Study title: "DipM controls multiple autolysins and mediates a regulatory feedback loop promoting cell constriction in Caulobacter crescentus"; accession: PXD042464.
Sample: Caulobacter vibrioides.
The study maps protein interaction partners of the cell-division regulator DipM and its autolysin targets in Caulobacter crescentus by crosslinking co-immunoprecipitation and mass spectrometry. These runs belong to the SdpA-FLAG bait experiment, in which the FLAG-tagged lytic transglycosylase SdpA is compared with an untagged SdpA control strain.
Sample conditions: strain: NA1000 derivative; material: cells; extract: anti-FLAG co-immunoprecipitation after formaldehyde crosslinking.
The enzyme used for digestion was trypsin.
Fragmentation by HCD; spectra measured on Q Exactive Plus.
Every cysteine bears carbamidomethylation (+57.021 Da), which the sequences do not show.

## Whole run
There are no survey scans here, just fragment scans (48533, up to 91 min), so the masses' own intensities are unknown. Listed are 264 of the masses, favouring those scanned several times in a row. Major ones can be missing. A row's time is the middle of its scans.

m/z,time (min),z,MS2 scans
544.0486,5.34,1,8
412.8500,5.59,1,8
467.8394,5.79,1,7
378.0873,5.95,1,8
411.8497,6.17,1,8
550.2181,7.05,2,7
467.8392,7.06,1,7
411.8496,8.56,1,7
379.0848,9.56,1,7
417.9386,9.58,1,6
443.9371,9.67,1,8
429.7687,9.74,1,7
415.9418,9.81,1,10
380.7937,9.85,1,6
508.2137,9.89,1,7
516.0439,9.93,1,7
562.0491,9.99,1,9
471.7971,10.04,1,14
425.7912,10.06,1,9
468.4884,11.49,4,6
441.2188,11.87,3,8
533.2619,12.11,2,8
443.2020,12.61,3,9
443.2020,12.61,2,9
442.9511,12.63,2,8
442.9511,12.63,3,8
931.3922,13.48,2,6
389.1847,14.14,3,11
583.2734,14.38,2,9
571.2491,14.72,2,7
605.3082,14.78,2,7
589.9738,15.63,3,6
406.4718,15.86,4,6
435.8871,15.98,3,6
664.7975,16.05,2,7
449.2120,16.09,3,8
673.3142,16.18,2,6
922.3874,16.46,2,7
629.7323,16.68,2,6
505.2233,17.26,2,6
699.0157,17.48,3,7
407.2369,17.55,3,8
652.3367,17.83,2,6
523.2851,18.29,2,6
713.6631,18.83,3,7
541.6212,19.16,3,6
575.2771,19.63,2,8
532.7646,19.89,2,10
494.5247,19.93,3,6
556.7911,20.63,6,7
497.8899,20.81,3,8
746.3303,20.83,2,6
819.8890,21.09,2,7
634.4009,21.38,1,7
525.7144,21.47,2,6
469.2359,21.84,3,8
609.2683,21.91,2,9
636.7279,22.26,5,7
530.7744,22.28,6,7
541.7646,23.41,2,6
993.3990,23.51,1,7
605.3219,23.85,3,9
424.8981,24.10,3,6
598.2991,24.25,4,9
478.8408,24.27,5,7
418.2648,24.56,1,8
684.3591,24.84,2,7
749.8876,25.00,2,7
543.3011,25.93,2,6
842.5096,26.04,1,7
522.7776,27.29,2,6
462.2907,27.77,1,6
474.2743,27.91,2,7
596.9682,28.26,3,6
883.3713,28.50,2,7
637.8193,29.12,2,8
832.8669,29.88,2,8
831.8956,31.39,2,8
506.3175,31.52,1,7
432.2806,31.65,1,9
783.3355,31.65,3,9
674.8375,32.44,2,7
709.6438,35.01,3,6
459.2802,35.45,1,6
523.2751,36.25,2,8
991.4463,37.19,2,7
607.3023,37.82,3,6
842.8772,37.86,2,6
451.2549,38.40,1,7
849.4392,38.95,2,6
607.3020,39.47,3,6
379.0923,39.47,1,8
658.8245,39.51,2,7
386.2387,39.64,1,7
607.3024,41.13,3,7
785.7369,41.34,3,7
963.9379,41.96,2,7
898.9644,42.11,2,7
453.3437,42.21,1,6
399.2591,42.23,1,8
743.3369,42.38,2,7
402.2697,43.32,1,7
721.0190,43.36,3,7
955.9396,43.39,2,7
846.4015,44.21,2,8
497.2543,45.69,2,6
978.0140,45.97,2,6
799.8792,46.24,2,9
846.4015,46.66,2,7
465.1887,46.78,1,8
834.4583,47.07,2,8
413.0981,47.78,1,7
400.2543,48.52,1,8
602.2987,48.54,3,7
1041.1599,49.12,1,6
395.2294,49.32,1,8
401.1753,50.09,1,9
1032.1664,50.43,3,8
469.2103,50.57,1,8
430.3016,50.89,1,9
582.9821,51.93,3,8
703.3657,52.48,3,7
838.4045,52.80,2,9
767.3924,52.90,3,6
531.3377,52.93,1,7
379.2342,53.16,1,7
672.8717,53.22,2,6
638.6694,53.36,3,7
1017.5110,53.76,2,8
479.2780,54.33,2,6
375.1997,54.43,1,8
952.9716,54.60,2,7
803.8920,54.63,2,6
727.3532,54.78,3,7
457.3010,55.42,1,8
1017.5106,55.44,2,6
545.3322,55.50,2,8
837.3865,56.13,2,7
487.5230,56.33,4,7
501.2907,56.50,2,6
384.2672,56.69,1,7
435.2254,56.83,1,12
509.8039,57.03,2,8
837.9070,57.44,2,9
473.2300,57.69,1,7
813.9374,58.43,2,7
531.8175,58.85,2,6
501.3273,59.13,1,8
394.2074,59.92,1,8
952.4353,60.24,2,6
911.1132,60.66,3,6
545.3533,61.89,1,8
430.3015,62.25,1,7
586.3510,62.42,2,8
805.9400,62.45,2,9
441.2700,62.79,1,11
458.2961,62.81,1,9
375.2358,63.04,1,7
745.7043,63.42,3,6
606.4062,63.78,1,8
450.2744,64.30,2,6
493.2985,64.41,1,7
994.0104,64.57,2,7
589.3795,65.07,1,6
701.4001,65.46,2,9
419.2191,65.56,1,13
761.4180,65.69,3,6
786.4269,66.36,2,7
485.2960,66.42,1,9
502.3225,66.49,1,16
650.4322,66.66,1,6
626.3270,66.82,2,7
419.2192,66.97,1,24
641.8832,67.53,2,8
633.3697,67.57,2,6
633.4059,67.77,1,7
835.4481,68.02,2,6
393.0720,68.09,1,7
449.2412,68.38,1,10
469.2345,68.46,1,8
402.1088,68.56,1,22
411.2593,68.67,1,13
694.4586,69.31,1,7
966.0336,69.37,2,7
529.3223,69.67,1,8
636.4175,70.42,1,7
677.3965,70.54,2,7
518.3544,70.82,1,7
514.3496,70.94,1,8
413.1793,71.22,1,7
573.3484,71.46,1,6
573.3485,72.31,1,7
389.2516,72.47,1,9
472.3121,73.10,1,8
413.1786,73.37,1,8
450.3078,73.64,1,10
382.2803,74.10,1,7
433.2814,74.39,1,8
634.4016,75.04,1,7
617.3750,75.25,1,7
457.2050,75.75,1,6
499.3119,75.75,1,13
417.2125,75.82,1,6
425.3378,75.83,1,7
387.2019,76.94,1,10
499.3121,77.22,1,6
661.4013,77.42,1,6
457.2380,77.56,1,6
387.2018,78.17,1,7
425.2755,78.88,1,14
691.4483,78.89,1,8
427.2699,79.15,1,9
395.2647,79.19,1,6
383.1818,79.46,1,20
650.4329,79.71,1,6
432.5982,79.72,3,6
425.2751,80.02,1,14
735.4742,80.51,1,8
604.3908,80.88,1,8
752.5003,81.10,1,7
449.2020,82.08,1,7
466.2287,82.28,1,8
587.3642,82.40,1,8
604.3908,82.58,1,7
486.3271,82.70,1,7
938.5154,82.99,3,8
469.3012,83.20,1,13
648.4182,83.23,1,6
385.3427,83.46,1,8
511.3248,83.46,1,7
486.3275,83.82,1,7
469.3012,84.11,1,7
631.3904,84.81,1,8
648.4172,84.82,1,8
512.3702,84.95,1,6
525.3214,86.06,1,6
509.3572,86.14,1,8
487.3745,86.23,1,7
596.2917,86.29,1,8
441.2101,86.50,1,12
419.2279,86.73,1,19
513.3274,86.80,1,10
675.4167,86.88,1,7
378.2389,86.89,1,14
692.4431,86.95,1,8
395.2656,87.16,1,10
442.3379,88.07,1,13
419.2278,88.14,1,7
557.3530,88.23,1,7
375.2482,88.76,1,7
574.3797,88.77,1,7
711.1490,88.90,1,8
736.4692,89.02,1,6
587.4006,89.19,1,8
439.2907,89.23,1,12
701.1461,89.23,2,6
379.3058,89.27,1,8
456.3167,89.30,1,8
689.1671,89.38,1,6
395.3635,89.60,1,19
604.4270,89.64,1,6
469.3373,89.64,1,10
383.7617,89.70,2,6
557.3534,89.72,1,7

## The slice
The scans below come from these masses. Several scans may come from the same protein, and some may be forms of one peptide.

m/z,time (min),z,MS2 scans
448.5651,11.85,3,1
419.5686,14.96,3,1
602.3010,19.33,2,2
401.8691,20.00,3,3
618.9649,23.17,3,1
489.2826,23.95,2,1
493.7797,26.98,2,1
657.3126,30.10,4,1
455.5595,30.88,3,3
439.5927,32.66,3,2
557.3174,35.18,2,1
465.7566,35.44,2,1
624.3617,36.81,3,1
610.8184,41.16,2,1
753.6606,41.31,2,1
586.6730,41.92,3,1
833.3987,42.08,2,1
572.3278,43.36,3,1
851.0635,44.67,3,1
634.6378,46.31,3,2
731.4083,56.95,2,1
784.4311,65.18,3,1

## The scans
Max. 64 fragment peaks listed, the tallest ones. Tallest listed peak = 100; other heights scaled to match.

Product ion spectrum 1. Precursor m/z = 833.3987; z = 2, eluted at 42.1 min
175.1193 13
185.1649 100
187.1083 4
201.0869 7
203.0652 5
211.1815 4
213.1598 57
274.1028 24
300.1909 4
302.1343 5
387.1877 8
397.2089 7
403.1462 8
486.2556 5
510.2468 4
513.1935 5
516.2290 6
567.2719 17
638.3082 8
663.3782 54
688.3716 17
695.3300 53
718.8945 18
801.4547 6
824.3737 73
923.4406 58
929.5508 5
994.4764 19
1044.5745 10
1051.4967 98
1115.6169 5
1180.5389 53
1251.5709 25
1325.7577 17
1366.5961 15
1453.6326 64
Interpretation: LVSDAEGAVEGAGGMFR (99%)
Fragment ions: 175.1193 is y1; 510.2468 is y4; 567.2719 is y5; 638.3082 is y6; 695.3300 is y7; 824.3737 is y8; 923.4406 is y9; 994.4764 is y10; 1051.4967 is y11; 1180.5389 is y12; 1251.5709 is y13; 1366.5961 is y14; 1453.6326 is y15; 213.1598 is b2; 300.1909 is b3; 486.2556 is b5; 397.2089 is b4-H2O; 185.1649 is a2; 187.1083 is internal VS; 201.0869 is internal AE; 203.0652 is internal SD; 274.1028 is internal SDA; 302.1343 is internal VSD; 403.1462 is internal SDAE
Looks chimeric with: VIEPLADKLGAAVGASR/2 at m/z 833.98, with 688.3716 is y8; 801.4547 is y9; 929.5508 is y10; 1044.5745 is y11; 1115.6169 is y12; 1325.7577 is y14

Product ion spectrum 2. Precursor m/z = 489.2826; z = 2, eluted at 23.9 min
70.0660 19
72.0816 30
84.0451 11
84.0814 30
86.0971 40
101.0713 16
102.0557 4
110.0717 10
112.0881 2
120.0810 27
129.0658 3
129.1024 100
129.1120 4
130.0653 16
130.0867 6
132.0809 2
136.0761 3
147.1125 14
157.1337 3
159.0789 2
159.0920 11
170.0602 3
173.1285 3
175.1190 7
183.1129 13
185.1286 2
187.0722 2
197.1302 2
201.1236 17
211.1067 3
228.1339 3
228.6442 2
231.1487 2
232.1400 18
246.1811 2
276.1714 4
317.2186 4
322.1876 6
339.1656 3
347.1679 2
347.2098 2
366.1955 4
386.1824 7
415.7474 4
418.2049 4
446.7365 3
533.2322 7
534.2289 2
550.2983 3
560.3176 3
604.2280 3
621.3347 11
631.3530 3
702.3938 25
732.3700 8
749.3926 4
Interpretation: FKAAGWAVK (99%)
Fragment ions: 147.1125 is y1; 246.1811 is y2; 317.2186 is y3; 560.3176 is y5; 631.3530 is y6; 702.3938 is y7; 415.7474 is y8²⁺; 276.1714 is b2; 347.2098 is b3; 129.1024 is y1-H2O; 130.0867 is y1-NH3; 386.1824 is internal AAGW; 72.0816 is imm. V; 84.0814 is imm. K-NH3; 120.0810 is imm. F; 159.0920 is imm. W

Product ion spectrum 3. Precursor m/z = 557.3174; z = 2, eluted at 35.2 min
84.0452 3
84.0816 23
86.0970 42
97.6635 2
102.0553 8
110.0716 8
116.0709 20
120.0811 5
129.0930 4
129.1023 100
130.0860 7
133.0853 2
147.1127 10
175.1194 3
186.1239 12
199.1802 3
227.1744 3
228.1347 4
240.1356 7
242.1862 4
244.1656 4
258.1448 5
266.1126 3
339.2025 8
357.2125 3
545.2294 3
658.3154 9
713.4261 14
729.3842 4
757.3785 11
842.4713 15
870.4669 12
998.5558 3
Interpretation: RMPCIVLKP (99%)
Fragment ions: 116.0709 is y1; 244.1656 is y2; 545.2294 is b4; 658.3154 is b5; 757.3785 is b6; 870.4669 is b7; 998.5558 is b8; 357.2125 is a3; 729.3842 is a6; 842.4713 is a7; 84.0816 is imm. K-NH3; 86.0970 is imm. L/I

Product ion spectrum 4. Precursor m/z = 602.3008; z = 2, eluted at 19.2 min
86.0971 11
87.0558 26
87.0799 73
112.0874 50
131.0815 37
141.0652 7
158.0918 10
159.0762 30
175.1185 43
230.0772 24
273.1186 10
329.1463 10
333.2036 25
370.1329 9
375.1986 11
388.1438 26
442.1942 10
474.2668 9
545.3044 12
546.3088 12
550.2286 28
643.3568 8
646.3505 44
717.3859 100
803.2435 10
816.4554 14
Interpretation: SANDVATAVAER (99%)
Fragment ions: 175.1185 is y1; 375.1986 is y3; 474.2668 is y4; 545.3044 is y5; 646.3505 is y6; 717.3859 is y7; 816.4554 is y8; 159.0762 is b2; 273.1186 is b3; 388.1438 is b4; 158.0918 is y1-NH3; 141.0652 is b2-H2O; 370.1329 is b4-H2O; 131.0815 is a2; 230.0772 is internal ND; 329.1463 is internal NDV; 87.0558 is imm. N; 112.0874 is imm. R-NH3

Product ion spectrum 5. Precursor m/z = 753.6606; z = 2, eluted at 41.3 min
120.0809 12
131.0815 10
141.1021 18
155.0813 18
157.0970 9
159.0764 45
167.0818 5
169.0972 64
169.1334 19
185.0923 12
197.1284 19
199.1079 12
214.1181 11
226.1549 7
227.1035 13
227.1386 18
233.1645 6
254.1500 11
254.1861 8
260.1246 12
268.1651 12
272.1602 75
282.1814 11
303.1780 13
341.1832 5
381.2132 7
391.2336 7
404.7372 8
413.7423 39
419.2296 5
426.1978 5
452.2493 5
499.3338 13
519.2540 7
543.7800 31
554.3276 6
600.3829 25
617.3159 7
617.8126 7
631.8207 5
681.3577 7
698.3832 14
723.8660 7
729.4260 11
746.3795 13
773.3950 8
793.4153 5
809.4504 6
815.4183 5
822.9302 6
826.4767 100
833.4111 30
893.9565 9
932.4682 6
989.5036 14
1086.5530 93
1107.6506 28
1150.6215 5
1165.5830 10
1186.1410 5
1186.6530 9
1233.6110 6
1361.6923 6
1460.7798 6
Interpretation: not identified
Seems to contain ions of: SALFPGVSGAVSEQR/2 at m/z 752.89, with 159.0764 is b2; 272.1602 is b3; 303.1780 is y2; 419.2296 is b4; 519.2540 is y4; 746.3795 is y7; 833.4111 is y8; 989.5036 is y10; 1086.5530 is y11

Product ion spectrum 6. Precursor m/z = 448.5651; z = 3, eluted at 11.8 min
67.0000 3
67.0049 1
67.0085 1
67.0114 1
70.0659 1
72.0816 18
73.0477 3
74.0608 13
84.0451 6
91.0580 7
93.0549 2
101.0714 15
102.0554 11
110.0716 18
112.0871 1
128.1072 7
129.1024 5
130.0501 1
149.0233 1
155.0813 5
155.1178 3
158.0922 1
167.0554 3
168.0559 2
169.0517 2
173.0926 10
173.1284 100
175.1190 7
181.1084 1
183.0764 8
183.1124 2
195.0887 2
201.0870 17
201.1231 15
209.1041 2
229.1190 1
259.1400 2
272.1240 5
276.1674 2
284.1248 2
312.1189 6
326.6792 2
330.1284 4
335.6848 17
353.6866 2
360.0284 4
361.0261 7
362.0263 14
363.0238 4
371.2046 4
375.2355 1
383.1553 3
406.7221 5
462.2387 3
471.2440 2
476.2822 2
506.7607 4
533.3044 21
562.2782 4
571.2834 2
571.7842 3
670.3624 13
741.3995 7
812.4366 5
Interpretation: unidentified

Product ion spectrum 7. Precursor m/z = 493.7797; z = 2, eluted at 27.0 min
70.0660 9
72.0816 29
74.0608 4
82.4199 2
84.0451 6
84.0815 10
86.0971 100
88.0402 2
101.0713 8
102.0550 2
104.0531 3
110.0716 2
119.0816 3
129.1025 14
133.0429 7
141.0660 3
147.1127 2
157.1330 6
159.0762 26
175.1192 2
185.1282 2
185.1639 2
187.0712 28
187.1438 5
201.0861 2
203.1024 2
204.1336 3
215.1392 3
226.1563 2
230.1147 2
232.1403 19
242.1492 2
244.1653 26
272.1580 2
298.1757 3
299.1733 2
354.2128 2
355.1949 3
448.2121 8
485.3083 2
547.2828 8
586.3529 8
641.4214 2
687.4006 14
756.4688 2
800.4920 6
Interpretation: DALTTLQPK (99%)
Fragment ions: 147.1127 is y1; 244.1653 is y2; 485.3083 is y4; 586.3529 is y5; 687.4006 is y6; 800.4920 is y7; 187.0712 is b2; 129.1025 is y1-H2O; 226.1563 is y2-H2O; 354.2128 is y3-H2O; 355.1949 is y3-NH3; 88.0402 is a1; 159.0762 is a2; 272.1580 is a3; 157.1330 is internal AL-CO; 185.1282 is internal AL; 187.1438 is internal LT-CO; 203.1024 is internal TT; 215.1392 is internal LT; 242.1492 is internal LQ; 70.0660 is imm. P; 74.0608 is imm. T; 84.0451 is imm. Q-NH3; 84.0815 is imm. K-NH3; 86.0971 is imm. L/I; 101.0713 is imm. Q

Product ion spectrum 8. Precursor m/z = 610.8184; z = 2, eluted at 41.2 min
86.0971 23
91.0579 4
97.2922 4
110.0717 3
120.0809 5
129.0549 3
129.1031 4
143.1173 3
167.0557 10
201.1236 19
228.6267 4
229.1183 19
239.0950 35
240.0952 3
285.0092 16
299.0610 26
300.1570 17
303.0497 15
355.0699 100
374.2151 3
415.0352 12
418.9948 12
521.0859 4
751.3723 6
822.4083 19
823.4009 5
Interpretation: DLAVATFEAAGR (90%)
Fragment ions: 374.2151 is y4; 751.3723 is y7; 822.4083 is y8; 229.1183 is b2; 300.1570 is b3; 201.1236 is a2; 86.0971 is imm. L/I; 120.0809 is imm. F

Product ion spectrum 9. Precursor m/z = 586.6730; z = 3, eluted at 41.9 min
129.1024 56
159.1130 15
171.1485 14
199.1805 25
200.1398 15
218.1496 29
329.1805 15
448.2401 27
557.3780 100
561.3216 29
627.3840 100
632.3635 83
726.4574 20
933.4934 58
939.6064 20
Interpretation: AKAGSLVVVDSVALTEAK (90%)
Fragment ions: 218.1496 is y2; 448.2401 is y4; 561.3216 is y5; 632.3635 is y6; 933.4934 is y9; 200.1398 is b2; 627.3840 is b7; 726.4574 is b8; 129.1024 is y1-H2O; 329.1805 is y3-H2O

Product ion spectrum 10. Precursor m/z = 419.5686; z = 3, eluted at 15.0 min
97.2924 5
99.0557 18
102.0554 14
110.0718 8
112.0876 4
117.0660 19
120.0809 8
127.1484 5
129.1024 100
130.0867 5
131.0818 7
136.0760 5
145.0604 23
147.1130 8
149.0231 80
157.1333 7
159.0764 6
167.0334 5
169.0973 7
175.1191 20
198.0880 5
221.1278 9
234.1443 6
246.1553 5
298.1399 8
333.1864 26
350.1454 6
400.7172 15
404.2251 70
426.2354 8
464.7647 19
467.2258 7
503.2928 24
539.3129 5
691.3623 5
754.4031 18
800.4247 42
Interpretation: GSAIKPAEVASAR (99%)
Fragment ions: 175.1191 is y1; 246.1553 is y2; 333.1864 is y3; 404.2251 is y4; 503.2928 is y5; 800.4247 is y8; 400.7172 is y8²⁺; 464.7647 is y9²⁺; 145.0604 is b2; 754.4031 is b8; 198.0880 is b3-H2O; 117.0660 is a2; 131.0818 is internal SA-CO; 159.0764 is internal SA; 169.0973 is internal PA; 298.1399 is internal PAE; 426.2354 is internal KPAE; 102.0554 is imm. E; 112.0876 is imm. R-NH3

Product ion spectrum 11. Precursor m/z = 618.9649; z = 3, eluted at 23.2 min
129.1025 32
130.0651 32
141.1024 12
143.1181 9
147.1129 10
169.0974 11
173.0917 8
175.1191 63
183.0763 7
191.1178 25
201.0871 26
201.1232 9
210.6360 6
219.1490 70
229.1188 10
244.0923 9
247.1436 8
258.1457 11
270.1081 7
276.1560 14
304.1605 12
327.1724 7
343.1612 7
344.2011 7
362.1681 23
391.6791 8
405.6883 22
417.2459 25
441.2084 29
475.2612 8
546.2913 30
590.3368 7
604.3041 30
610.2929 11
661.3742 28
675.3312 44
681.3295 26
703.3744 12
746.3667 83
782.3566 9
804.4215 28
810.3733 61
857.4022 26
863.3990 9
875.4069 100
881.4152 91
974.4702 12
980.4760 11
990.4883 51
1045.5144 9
Interpretation: VTGHSGAAEAVEAEELER (99%)
Fragment ions: 175.1191 is y1; 304.1605 is y2; 417.2459 is y3; 546.2913 is y4; 675.3312 is y5; 746.3667 is y6; 875.4069 is y7; 974.4702 is y8; 1045.5144 is y9; 201.1232 is b2; 258.1457 is b3; 610.2929 is b7; 681.3295 is b8; 810.3733 is b9; 405.6883 is b9²⁺; 881.4152 is b10; 441.2084 is b10²⁺; 980.4760 is b11; 857.4022 is y7-H2O; 863.3990 is b10-H2O; 173.0917 is internal AE-CO; 183.0763 is internal AE-H2O; 201.0871 is internal AE; 229.1188 is internal VE; 343.1612 is internal AAEA

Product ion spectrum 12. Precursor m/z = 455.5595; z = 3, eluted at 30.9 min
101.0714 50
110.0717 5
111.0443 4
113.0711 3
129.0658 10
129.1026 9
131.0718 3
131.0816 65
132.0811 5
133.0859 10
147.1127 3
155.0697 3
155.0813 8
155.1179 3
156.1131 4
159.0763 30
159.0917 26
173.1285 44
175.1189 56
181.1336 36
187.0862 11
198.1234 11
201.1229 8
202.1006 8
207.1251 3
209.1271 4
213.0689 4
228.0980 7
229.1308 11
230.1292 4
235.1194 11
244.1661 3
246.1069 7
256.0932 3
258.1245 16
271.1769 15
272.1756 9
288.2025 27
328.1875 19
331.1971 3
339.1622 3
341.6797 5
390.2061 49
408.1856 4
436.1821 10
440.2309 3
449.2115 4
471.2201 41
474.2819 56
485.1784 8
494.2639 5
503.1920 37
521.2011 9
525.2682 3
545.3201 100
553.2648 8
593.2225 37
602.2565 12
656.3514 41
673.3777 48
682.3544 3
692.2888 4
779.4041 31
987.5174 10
Interpretation: no reliable match

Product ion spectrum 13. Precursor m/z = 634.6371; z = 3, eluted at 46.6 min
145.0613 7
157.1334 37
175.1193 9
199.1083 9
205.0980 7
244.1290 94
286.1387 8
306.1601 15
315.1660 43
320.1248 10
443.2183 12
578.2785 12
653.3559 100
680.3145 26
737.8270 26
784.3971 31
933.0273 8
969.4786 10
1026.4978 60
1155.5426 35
Interpretation: no reliable match

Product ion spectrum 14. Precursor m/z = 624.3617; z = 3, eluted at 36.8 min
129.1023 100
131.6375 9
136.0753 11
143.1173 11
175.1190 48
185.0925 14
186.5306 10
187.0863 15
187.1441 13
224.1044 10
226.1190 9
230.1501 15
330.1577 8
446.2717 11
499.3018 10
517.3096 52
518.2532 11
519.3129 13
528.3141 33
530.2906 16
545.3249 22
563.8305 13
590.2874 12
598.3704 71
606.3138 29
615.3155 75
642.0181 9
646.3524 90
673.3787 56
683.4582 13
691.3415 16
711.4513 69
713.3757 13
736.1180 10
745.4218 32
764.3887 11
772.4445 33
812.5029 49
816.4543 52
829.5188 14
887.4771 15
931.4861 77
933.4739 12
Interpretation: RQTLVLTKDAVEAISAR (99%)
Fragment ions: 175.1190 is y1; 446.2717 is y4; 517.3096 is y5; 646.3524 is y6; 745.4218 is y7; 816.4543 is y8; 931.4861 is y9; 530.2906 is y10²⁺; 499.3018 is b4; 598.3704 is b5; 711.4513 is b6; 812.5029 is b7; 528.3141 is b9²⁺; 563.8305 is b10²⁺; 519.3129 is b9-H2O²⁺; 683.4582 is a6; 230.1501 is internal TK

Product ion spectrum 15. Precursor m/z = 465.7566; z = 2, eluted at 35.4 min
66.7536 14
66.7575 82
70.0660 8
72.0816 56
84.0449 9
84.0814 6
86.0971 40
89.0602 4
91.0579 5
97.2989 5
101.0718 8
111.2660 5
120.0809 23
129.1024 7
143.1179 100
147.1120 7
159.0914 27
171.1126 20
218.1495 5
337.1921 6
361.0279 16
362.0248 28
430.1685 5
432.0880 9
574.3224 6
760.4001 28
Interpretation: AVWDQLAK (98%)
Fragment ions: 147.1120 is y1; 218.1495 is y2; 574.3224 is y5; 760.4001 is y6; 171.1126 is b2; 129.1024 is y1-H2O; 143.1179 is a2; 430.1685 is internal WDQ; 72.0816 is imm. V; 84.0449 is imm. Q-NH3; 84.0814 is imm. K-NH3; 86.0971 is imm. L/I; 101.0718 is imm. Q; 159.0914 is imm. W

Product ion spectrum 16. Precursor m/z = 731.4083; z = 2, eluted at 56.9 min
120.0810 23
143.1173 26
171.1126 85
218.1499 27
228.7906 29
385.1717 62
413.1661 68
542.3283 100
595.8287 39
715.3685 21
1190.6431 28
Interpretation: AVTPGSFFLPGAVAK (90%)
Fragment ions: 218.1499 is y2; 542.3283 is y6; 1190.6431 is y12; 595.8287 is y12²⁺; 171.1126 is b2; 143.1173 is a2; 120.0810 is imm. F

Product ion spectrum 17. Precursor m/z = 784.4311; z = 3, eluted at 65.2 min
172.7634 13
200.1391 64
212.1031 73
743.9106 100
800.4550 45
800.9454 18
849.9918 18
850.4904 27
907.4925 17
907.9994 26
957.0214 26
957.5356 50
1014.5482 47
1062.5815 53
Interpretation: NIPNVDVLPNAGLNVYDVLRR (90%)
Fragment ions: 743.9106 is y13²⁺; 800.4550 is y14²⁺; 849.9918 is y15²⁺; 907.4925 is y16²⁺; 957.0214 is y17²⁺; 1062.5815 is y19²⁺; 200.1391 is a2; 212.1031 is internal PN; 850.4904 is y15²⁺ M+1; 907.9994 is y16²⁺ M+1

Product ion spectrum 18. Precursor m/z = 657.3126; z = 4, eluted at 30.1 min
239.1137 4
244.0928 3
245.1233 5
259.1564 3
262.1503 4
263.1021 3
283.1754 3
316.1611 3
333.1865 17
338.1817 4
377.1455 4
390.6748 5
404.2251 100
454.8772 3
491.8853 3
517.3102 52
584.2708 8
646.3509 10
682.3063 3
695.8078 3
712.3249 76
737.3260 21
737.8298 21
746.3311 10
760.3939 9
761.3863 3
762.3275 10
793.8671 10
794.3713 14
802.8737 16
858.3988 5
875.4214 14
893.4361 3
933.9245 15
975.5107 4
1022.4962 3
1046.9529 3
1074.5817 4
Interpretation: GAGPKEGDPHSHGYTLFDNEIAASR (90%)
Fragment ions: 262.1503 is y2; 333.1865 is y3; 404.2251 is y4; 517.3102 is y5; 259.1564 is y5²⁺; 646.3509 is y6; 760.3939 is y7; 875.4214 is y8; 1022.4962 is y9; 712.3249 is b8; 695.8078 is b14²⁺; 746.3311 is b15²⁺; 802.8737 is b16²⁺; 933.9245 is b18²⁺; 245.1233 is y2-NH3; 316.1611 is y3-NH3; 858.3988 is y8-NH3; 737.3260 is b15-H2O²⁺; 793.8671 is b16-H2O²⁺; 794.3713 is b16-NH3²⁺; 1046.9529 is b20-NH3²⁺; 244.0928 is internal NE; 263.1021 is internal FD; 283.1754 is internal GPK; 377.1455 is internal FDN; 737.8298 is b15-H2O²⁺ M+1

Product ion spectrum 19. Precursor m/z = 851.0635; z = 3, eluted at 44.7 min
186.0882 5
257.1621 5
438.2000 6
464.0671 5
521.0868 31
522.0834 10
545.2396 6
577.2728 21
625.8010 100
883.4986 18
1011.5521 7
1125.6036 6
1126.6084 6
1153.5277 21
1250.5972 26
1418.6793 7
Interpretation: AGGVYNLVDDEPAPPQDVMEHAAR (60%)
Fragment ions: 1153.5277 is y10; 577.2728 is y10²⁺; 1250.5972 is y11; 625.8010 is y11²⁺; 1418.6793 is y13; 186.0882 is b3; 545.2396 is b6-NH3; 438.2000 is internal PPQD

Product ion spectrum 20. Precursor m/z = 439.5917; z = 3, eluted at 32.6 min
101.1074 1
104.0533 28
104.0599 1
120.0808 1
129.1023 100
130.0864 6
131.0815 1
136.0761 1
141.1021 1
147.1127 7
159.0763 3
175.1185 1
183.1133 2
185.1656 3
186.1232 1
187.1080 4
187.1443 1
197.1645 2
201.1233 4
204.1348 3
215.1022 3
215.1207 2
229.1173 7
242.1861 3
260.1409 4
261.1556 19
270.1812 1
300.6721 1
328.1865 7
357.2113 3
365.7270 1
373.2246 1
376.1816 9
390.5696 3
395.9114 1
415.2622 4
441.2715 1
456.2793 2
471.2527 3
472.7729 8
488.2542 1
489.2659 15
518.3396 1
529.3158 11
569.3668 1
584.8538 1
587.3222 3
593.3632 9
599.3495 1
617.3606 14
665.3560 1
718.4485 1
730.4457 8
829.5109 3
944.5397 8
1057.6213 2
Interpretation: MKLDVIKLDGGK (99%)
Fragment ions: 147.1127 is y1; 204.1348 is y2; 261.1556 is y3; 131.0815 is y3²⁺; 376.1816 is y4; 489.2659 is y5; 617.3606 is y6; 730.4457 is y7; 365.7270 is y7²⁺; 829.5109 is y8; 415.2622 is y8²⁺; 944.5397 is y9; 472.7729 is y9²⁺; 1057.6213 is y10; 529.3158 is y10²⁺; 593.3632 is y11²⁺; 395.9114 is y11³⁺; 260.1409 is b2; 373.2246 is b3; 488.2542 is b4; 587.3222 is b5; 129.1023 is y1-H2O; 130.0864 is y1-NH3; 186.1232 is y2-H2O; 187.1080 is y2-NH3; 471.2527 is y5-H2O; 599.3495 is y6-H2O; 300.6721 is y6-NH3²⁺; 357.2113 is y7-NH3²⁺; 584.8538 is y11-NH3²⁺; 201.1233 is internal LD-CO; 215.1022 is internal DV; 229.1173 is internal LD; 242.1861 is internal KL; 328.1865 is internal LDV; 441.2715 is internal LDVI; 456.2793 is internal KLDV; 101.1074 is imm. K; 104.0533 is imm. M

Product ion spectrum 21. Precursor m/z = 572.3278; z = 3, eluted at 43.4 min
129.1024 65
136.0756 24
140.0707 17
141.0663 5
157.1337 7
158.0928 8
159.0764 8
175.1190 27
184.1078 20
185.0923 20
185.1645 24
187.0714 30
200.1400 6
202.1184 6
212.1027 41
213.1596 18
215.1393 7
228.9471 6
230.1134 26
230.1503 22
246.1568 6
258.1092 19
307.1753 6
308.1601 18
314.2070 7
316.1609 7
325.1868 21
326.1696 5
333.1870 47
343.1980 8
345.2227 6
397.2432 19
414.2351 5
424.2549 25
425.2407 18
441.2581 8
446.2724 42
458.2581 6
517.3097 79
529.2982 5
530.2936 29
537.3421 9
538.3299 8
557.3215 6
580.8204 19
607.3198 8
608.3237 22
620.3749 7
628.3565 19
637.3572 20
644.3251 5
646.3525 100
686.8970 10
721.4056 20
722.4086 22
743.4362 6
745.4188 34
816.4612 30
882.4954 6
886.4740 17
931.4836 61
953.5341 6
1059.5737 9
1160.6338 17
Against scan 14, the neutral mass is about 156.10 Da lighter. Recurring here: scan 14's y1, y4, y5, y6, y7, y8, y9 and y10²⁺. Moved by the same mass: that scan's b4 to 343.1980 (b3 here).
Interpretation: QTLVLTKDAVEAISAR (99%)
Fragment ions: 175.1190 is y1; 246.1568 is y2; 333.1870 is y3; 446.2724 is y4; 517.3097 is y5; 646.3525 is y6; 745.4188 is y7; 816.4612 is y8; 931.4836 is y9; 1059.5737 is y10; 530.2936 is y10²⁺; 1160.6338 is y11; 580.8204 is y11²⁺; 637.3572 is y12²⁺; 686.8970 is y13²⁺; 743.4362 is y14²⁺; 230.1134 is b2; 343.1980 is b3; 158.0928 is y1-NH3; 316.1609 is y3-NH3; 628.3565 is y12-H2O²⁺; 212.1027 is b2-H2O; 325.1868 is b3-H2O; 326.1696 is b3-NH3; 424.2549 is b4-H2O; 425.2407 is b4-NH3; 537.3421 is b5-H2O; 538.3299 is b5-NH3; 882.4954 is b8-NH3; 441.2581 is b8-H2O²⁺; 953.5341 is b9-NH3; 202.1184 is a2; 141.0663 is internal SA-H2O; 159.0764 is internal SA; 185.1645 is internal LV-CO; 187.0714 is internal DA; 213.1596 is internal LV; 215.1393 is internal TL; 230.1503 is internal TK; 314.2070 is internal TLV; 414.2351 is internal KDAV; 458.2581 is internal LTKD

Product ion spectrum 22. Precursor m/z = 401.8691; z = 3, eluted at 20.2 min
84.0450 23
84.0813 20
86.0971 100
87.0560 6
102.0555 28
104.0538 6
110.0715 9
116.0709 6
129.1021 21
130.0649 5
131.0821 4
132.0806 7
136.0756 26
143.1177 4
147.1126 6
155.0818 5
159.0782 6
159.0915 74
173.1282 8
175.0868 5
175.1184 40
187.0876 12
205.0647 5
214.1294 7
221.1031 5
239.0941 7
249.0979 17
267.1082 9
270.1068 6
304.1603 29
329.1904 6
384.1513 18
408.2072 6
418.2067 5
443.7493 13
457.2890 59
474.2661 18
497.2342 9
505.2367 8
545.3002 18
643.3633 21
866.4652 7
Same neutral mass as scan 4, in a different charge state. The peaks in common include scan 4's b2, y1, y4 and y5.
Interpretation: SANDVATAVAER (90%)
Fragment ions: 175.1184 is y1; 304.1603 is y2; 474.2661 is y4; 545.3002 is y5; 159.0782 is b2; 131.0821 is a2; 84.0450 is imm. E-H2O; 87.0560 is imm. N; 102.0555 is imm. E

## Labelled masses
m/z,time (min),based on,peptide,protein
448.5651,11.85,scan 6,no label,-
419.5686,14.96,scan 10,GSAIKPAEVASAR,Cytochrome c oxidase polypeptide II (A0A0H3C5Q4)
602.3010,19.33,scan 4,SANDVATAVAER,crbA
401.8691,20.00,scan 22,SANDVATAVAER,crbA
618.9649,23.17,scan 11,VTGHSGAAEAVEAEELER,Ferrous iron transport protein A (A0A0H3C4I3)
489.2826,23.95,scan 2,FKAAGWAVK,Transketolase (A0A0H3CFS6)
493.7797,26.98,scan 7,DALTTLQPK,Molybdopterin-guanine dinucleotide biosynthesis protein A (A0A0H3C9I1)
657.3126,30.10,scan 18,GAGPKEGDPHSHGYTLFDNEIAASR,Transketolase (A0A0H3CFS6)
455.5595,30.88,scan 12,no label,-
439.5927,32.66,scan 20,MKLDVIKLDGGK,rplD
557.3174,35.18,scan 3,RMPCIVLKP,crbA
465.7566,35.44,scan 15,AVWDQLAK,Molybdopterin-guanine dinucleotide biosynthesis protein A (A0A0H3C9I1)
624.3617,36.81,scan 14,RQTLVLTKDAVEAISAR,rplD
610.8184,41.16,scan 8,DLAVATFEAAGR,hldD
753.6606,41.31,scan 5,no label,-
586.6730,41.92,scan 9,AKAGSLVVVDSVALTEAK,rplD
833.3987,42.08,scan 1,LVSDAEGAVEGAGGMFR,crbA
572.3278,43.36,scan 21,QTLVLTKDAVEAISAR,rplD
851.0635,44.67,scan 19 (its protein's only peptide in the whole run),AGGVYNLVDDEPAPPQDVMEHAAR (uncertain),"Nucleoside-diphosphate-sugar epimerase (A0A0H3C7B7), if the peptide is right (rests on one peptide)"
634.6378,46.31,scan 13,no label,-
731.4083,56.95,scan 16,AVTPGSFFLPGAVAK,Alpha2 macroglobulin domain-containing extracellular protein (A0A0H3CDR9)
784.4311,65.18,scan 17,NIPNVDVLPNAGLNVYDVLRR,rplD

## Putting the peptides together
- Scans 1, 3, 4 and 22: 3 peptides of D-alanyl-D-alanine serine-type carboxypeptidase CrbA (crbA, A0A0H3C8K5). These scans cover residues 149-160, 405-421 and 443-451 of its 451 residues.
- Scans 2 and 18: 2 peptides of Transketolase (CCNA_03735, A0A0H3CFS6). These scans cover residues 204-212 and 247-271 of its 653 residues.
- Scans 7 and 15: 2 peptides of Molybdopterin-guanine dinucleotide biosynthesis protein A (CCNA_02098, A0A0H3C9I1). These scans cover residues 98-105 and 142-150 of its 298 residues.
- Scans 9, 14, 17, 20 and 21: 5 peptides of Large ribosomal subunit protein uL4 (rplD, B8H4D5). These scans cover residues 1-12, 118-135 and 169-205 of its 212 residues.